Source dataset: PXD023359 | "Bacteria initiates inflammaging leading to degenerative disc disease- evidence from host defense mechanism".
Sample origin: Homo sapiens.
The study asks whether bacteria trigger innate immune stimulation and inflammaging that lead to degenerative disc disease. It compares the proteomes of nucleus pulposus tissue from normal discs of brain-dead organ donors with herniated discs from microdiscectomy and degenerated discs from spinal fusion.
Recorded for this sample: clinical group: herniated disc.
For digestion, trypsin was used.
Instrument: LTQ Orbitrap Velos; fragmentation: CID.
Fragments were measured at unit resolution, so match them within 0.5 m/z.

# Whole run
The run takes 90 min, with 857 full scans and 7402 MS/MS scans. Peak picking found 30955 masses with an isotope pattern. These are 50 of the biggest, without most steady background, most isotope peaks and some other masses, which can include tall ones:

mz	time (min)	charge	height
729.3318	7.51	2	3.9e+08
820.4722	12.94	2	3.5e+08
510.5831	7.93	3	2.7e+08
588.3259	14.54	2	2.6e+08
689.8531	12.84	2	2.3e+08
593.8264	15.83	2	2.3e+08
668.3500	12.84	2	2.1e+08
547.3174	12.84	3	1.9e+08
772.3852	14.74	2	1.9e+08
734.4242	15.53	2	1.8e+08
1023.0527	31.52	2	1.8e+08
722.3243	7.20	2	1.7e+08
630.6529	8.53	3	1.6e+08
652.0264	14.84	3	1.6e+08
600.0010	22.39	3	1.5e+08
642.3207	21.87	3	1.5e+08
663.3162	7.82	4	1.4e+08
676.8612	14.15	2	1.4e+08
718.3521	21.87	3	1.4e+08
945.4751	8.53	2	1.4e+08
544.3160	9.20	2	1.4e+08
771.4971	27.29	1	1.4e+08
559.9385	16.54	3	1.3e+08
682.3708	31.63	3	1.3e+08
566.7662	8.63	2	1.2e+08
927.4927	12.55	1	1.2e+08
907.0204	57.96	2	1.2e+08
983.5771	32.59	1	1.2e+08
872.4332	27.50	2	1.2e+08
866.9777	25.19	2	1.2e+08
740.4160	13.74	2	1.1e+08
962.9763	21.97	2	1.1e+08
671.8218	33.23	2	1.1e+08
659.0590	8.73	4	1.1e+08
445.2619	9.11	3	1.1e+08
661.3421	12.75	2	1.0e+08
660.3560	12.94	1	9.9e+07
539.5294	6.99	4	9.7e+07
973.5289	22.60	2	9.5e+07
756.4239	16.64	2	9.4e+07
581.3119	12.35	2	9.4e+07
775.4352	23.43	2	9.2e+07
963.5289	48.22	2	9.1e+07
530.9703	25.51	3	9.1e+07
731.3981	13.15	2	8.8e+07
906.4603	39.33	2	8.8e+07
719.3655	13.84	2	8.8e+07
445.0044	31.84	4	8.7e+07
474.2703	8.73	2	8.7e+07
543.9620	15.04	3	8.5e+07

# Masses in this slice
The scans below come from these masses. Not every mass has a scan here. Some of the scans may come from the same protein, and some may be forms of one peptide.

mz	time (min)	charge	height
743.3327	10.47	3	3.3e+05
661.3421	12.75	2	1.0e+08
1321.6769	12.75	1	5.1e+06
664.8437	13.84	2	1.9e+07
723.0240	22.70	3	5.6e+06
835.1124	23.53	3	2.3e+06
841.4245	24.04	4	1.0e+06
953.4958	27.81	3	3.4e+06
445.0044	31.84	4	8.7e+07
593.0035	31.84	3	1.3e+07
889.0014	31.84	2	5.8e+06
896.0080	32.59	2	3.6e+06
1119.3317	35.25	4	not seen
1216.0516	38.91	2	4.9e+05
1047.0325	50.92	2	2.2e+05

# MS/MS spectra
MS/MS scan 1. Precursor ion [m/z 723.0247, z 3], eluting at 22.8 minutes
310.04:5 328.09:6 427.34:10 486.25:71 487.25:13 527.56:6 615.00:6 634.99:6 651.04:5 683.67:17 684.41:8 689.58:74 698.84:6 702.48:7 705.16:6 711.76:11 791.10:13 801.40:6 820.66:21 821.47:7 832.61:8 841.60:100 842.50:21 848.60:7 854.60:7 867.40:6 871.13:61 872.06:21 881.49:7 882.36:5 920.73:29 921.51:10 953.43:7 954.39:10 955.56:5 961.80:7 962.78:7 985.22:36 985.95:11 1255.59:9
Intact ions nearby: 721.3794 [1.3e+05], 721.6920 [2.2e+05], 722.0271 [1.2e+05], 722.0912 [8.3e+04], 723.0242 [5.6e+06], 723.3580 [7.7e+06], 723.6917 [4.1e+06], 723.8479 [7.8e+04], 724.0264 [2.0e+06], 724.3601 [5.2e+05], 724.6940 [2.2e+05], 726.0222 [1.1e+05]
Ranking: no peptide assigned

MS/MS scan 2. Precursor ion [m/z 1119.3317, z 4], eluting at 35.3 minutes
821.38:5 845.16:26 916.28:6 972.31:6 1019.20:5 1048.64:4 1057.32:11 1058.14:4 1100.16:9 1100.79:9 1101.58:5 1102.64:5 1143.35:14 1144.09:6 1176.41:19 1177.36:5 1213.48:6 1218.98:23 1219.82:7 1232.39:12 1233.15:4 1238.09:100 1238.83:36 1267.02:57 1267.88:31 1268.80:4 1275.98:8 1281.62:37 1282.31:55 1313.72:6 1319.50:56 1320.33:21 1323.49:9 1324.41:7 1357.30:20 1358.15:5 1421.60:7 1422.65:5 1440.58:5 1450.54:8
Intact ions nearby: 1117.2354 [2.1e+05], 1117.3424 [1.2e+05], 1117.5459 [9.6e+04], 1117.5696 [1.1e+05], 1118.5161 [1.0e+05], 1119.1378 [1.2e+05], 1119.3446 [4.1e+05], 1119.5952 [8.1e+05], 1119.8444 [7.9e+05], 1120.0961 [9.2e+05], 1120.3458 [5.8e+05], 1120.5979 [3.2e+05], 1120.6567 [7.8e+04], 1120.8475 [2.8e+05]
Ranking:
  GVSYLLMGQVEENRGPVLPPESFVVLHRPNQDQILTNLSK 90%
Peak annotations: 821.38 is b8, 845.16 is y22^3, 1048.64 is b10, 1057.32 is y28^3, 1100.16 is y29^3 or b30-H2O^3, 1218.98 is y32^3, 1238.09 is y33^3, 1267.02 is y22^2, 1281.62 is y34^3, 1319.50 is y35^3, 1323.49 is y23^2, 1421.60 is y25^2

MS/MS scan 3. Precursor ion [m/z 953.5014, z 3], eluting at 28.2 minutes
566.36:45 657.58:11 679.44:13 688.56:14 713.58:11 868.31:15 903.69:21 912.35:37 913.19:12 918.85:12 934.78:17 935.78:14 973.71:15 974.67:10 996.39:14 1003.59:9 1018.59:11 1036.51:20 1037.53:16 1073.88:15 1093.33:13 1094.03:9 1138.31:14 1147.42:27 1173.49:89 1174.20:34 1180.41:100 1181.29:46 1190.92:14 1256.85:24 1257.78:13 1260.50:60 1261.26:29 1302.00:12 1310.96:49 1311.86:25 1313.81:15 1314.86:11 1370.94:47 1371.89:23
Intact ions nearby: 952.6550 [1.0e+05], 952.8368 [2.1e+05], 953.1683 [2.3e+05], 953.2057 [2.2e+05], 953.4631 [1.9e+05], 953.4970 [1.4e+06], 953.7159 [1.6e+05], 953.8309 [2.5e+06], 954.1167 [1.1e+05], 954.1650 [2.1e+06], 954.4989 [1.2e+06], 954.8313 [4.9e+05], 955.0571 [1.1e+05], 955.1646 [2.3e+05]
Ranking:
  THTC(cam)PPC(pam)PAPELLGGPSVFLFPPKPK 40%
Peak annotations: 566.36 is y5, 657.58 is y12^2, 688.56 is b12^2, 713.58 is y6, 868.31 is b7, 912.35 is y17^2, 934.78 is b18-H2O^2, 973.71 is y8, 974.67 is y8+i, 996.39 is y19^2, 1018.59 is b9-H2O, 1036.51 is b9, 1037.53 is b9+i, 1073.88 is b20^2, 1138.31 is b21-H2O^2, 1147.42 is b21^2, 1180.41 is y22^2, 1256.85 is y11, 1257.78 is y11+i, 1260.50 is y23^2, 1310.96 is y24^2, 1313.81 is y12, 1314.86 is y12+i, 1370.94 is y13, 1371.89 is y13+i

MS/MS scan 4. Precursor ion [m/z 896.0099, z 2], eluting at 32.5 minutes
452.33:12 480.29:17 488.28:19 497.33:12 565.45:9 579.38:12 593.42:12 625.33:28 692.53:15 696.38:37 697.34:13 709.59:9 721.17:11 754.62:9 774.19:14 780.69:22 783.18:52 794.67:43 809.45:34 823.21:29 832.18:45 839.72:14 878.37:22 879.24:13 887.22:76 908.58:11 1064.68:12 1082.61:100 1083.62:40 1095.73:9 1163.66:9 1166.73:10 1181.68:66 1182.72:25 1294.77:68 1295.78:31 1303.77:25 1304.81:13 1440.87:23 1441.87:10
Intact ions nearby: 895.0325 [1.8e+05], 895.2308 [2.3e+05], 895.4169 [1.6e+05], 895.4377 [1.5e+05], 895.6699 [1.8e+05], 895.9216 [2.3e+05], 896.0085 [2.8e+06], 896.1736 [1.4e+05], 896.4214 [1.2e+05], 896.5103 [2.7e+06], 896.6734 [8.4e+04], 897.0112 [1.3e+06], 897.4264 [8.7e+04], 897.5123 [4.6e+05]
Ranking:
  LLGNVLVC(pam)VLAHHFGK 90%
Peak annotations: 480.29 is b5-NH3, 488.28 is y4, 497.33 is b5, 593.42 is b6-NH3, 625.33 is y5, 692.53 is b7-NH3, 696.38 is y6, 697.34 is y6+i, 709.59 is b7, 721.17 is b13^2, 754.62 is y13^2, 783.18 is y14^2, 794.67 is b14^2, 809.45 is y7, 823.21 is b15^2, 839.72 is y15^2, 887.22 is p-H2O^2, 908.58 is y8, 1082.61 is y9, 1083.62 is y9+i, 1095.73 is b10, 1163.66 is y10-H2O, 1166.73 is b11, 1181.68 is y10, 1182.72 is y10+i, 1294.77 is y11, 1295.78 is y11+i, 1303.77 is b12, 1304.81 is b12+i, 1440.87 is b13, 1441.87 is b13+i

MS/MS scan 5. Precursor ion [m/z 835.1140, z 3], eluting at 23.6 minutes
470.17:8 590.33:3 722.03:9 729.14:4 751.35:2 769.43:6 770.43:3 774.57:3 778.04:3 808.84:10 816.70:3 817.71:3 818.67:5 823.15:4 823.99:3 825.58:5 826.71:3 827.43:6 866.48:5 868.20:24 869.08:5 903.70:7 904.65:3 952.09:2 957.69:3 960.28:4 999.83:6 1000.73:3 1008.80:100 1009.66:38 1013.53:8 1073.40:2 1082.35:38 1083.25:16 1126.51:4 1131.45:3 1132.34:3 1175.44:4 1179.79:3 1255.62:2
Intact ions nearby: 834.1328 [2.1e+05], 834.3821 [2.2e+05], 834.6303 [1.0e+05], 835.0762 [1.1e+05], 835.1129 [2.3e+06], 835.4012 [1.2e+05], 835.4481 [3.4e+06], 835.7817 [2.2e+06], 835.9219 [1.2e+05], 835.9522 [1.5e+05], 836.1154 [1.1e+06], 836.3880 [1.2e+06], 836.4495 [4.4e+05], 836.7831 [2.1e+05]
Ranking:
  GPSVFPLAPSSKSTSGGTAALGC(pam)LVK 70%
Peak annotations: 470.17 is b5-H2O, 590.33 is y5, 722.03 is y22^3, 769.43 is b8, 770.43 is b8+i, 774.57 is y7, 866.48 is b9, 868.20 is y18^2, 903.70 is y19^2, 957.69 is b21^2, 960.28 is y20^2, 1008.80 is y21^2, 1082.35 is y22^2, 1255.62 is b13

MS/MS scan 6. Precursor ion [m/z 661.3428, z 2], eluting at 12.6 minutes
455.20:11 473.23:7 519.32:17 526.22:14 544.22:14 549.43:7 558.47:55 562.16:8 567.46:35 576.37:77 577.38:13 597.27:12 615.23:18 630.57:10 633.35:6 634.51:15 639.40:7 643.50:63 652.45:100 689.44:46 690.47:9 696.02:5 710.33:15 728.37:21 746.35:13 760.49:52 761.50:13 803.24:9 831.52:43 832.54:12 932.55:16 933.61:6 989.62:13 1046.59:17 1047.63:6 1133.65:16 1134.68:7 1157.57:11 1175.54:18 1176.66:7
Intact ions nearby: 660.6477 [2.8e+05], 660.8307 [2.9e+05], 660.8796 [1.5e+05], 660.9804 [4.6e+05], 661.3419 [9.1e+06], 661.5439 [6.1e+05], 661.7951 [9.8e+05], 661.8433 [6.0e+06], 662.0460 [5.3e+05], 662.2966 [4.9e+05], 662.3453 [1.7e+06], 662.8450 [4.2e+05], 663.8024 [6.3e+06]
Ranking:
  STSGGTAALGC(cam)LVK 99%
Peak annotations: 473.23 is b6-H2O, 519.32 is y4, 544.22 is b7-H2O, 558.47 is y12-H2O^2 or y5-H2O, 562.16 is b7, 567.46 is y12^2, 576.37 is y5, 577.38 is y5+i, 615.23 is b8-H2O, 633.35 is b8, 652.45 is p-H2O^2, 689.44 is y6, 690.47 is y6+i, 728.37 is b9-H2O, 746.35 is b9, 760.49 is y7, 761.50 is y7+i, 831.52 is y8, 832.54 is y8+i, 932.55 is y9, 933.61 is y9+i, 989.62 is y10, 1046.59 is y11, 1047.63 is y11+i, 1133.65 is y12, 1134.68 is y12+i, 1157.57 is b13-H2O, 1175.54 is b13, 1176.66 is b13+i

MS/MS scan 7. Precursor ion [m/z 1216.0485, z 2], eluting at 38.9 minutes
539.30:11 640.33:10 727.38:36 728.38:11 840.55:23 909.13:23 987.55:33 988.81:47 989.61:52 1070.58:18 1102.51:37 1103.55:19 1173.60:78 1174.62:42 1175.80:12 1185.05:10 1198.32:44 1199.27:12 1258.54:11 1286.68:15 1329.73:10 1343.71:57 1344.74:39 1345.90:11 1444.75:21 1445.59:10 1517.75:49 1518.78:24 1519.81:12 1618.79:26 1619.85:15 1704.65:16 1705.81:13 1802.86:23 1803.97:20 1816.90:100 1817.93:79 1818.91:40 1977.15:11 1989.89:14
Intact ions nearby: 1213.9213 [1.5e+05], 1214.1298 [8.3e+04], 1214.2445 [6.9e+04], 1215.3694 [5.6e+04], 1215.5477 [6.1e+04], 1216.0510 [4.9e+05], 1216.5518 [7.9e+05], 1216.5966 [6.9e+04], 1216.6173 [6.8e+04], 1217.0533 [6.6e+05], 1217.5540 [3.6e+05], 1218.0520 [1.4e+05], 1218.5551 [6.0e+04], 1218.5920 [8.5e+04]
Ranking:
  FGSYC(cam)PTTC(pam)GIADFLSTYQTK 90%
Peak annotations: 539.30 is y4, 640.33 is y5, 727.38 is y6, 728.38 is y6+i, 840.55 is y7, 909.13 is y16^2, 987.55 is y8, 988.81 is y17^2, 1070.58 is y18^2, 1102.51 is y9, 1103.55 is y9+i, 1173.60 is y10, 1174.62 is y10+i, 1258.54 is b11, 1286.68 is y11, 1329.73 is b12, 1343.71 is y12, 1344.74 is y12+i, 1444.75 is b13, 1445.59 is b13+i, 1517.75 is y13, 1518.78 is y13+i, 1618.79 is y14, 1619.85 is y14+i, 1704.65 is b15, 1705.81 is b15+i, 1816.90 is y16, 1817.93 is y16+i

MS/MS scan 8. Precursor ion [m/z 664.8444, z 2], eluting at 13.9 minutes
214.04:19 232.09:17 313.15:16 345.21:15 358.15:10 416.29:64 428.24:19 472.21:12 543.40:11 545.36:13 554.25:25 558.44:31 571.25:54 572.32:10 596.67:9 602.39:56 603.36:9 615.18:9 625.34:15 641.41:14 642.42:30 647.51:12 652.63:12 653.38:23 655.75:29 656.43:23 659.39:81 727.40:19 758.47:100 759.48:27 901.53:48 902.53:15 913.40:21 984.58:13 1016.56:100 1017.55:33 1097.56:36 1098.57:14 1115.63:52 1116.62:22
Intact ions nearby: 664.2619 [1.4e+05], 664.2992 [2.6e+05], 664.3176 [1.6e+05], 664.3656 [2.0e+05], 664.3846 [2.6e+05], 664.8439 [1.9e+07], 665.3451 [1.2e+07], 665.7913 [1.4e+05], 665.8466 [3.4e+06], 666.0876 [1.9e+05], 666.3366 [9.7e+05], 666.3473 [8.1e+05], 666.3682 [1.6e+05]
Ranking:
  VNVDE(me)VGGEALGR 90%
Peak annotations: 232.09 is y2, 313.15 is b3, 345.21 is y3, 416.29 is y4, 428.24 is b4, 543.40 is a5, 545.36 is y5, 554.25 is b5-NH3, 558.44 is y11^2, 571.25 is b5, 572.32 is b5+i, 602.39 is y6, 603.36 is y6+i, 641.41 is y7-H2O, 653.38 is b6-NH3, 655.75 is p-H2O^2, 659.39 is y7, 727.40 is b7, 758.47 is y8, 759.48 is y8+i, 901.53 is y9, 902.53 is y9+i, 913.40 is b9, 984.58 is b10, 1016.56 is y10, 1017.55 is y10+i, 1097.56 is b11, 1115.63 is y11, 1116.62 is y11+i

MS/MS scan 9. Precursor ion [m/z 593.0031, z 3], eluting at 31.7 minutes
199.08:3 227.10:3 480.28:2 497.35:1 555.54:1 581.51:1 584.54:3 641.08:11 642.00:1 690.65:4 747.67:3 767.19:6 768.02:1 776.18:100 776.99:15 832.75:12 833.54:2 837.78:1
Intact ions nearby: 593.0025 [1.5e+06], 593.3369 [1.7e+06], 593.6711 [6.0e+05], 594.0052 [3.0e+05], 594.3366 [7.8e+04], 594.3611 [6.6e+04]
Compared with scan 4, the neutral mass is about 14.02 Da lighter. The peaks in common include that scan's b5. Moved by the same mass, divided by the ion's charge: scan 4's y13^2 to 747.67, y14^2 to 776.18, y15^2 to 832.75.
Ranking:
  LLGNVLVC(cam)VLAHHFGK 90%
Peak annotations: 199.08 is a2, 227.10 is b2, 497.35 is b5, 584.54 is y10^2, 641.08 is y11^2, 690.65 is y12^2, 747.67 is y13^2, 776.18 is y14^2, 832.75 is y15^2

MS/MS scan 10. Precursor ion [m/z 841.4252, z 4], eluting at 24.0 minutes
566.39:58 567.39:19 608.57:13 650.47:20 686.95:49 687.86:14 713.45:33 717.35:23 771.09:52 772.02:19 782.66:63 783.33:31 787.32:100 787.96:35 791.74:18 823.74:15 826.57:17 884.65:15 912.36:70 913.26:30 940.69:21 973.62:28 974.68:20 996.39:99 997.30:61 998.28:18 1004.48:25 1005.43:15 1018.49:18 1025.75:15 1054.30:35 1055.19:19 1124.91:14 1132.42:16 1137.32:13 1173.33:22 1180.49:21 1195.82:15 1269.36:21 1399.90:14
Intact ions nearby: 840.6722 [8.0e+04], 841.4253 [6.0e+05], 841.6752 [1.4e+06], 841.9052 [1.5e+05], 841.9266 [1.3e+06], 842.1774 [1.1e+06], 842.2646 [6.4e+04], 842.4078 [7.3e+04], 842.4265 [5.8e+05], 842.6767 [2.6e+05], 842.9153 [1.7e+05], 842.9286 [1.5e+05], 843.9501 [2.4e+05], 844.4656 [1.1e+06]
Ranking: unknown

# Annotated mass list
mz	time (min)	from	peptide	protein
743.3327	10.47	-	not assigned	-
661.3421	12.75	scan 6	STSGGTAALGC(cam)LVK	Immunoglobulin gamma-1 heavy chain (P0DOX5) (or a close relative)
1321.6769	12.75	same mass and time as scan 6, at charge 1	STSGGTAALGC(cam)LVK	Immunoglobulin gamma-1 heavy chain (P0DOX5) (or a close relative)
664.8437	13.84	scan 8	VNVDE(me)VGGEALGR	HBB (or a close relative)
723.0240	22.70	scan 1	not assigned	-
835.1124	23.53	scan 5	GPSVFPLAPSSKSTSGGTAALGC(pam)LVK (uncertain)	Immunoglobulin gamma-1 heavy chain (P0DOX5) (or a close relative), if the peptide is right
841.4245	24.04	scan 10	not assigned	-
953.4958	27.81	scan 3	THTC(cam)PPC(pam)PAPELLGGPSVFLFPPKPK (only a guess)	Immunoglobulin gamma-1 heavy chain (P0DOX5) (or a close relative), if the peptide is right
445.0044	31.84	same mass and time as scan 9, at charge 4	LLGNVLVC(cam)VLAHHFGK	HBB (or a close relative)
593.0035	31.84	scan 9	LLGNVLVC(cam)VLAHHFGK	HBB (or a close relative)
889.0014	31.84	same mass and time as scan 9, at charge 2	LLGNVLVC(cam)VLAHHFGK	HBB (or a close relative)
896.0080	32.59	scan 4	LLGNVLVC(pam)VLAHHFGK	HBB (or a close relative)
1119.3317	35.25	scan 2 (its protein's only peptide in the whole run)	GVSYLLMGQVEENRGPVLPPESFVVLHRPNQDQILTNLSK	PCOLCE (rests on one peptide)
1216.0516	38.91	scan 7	FGSYC(cam)PTTC(pam)GIADFLSTYQTK	FGG
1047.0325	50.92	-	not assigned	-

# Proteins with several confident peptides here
- Scans 4, 8 and 9: 2 peptides of Hemoglobin subunit beta (HBB, P68871). These scans cover residues 19-31 and 106-121 of its 147 residues.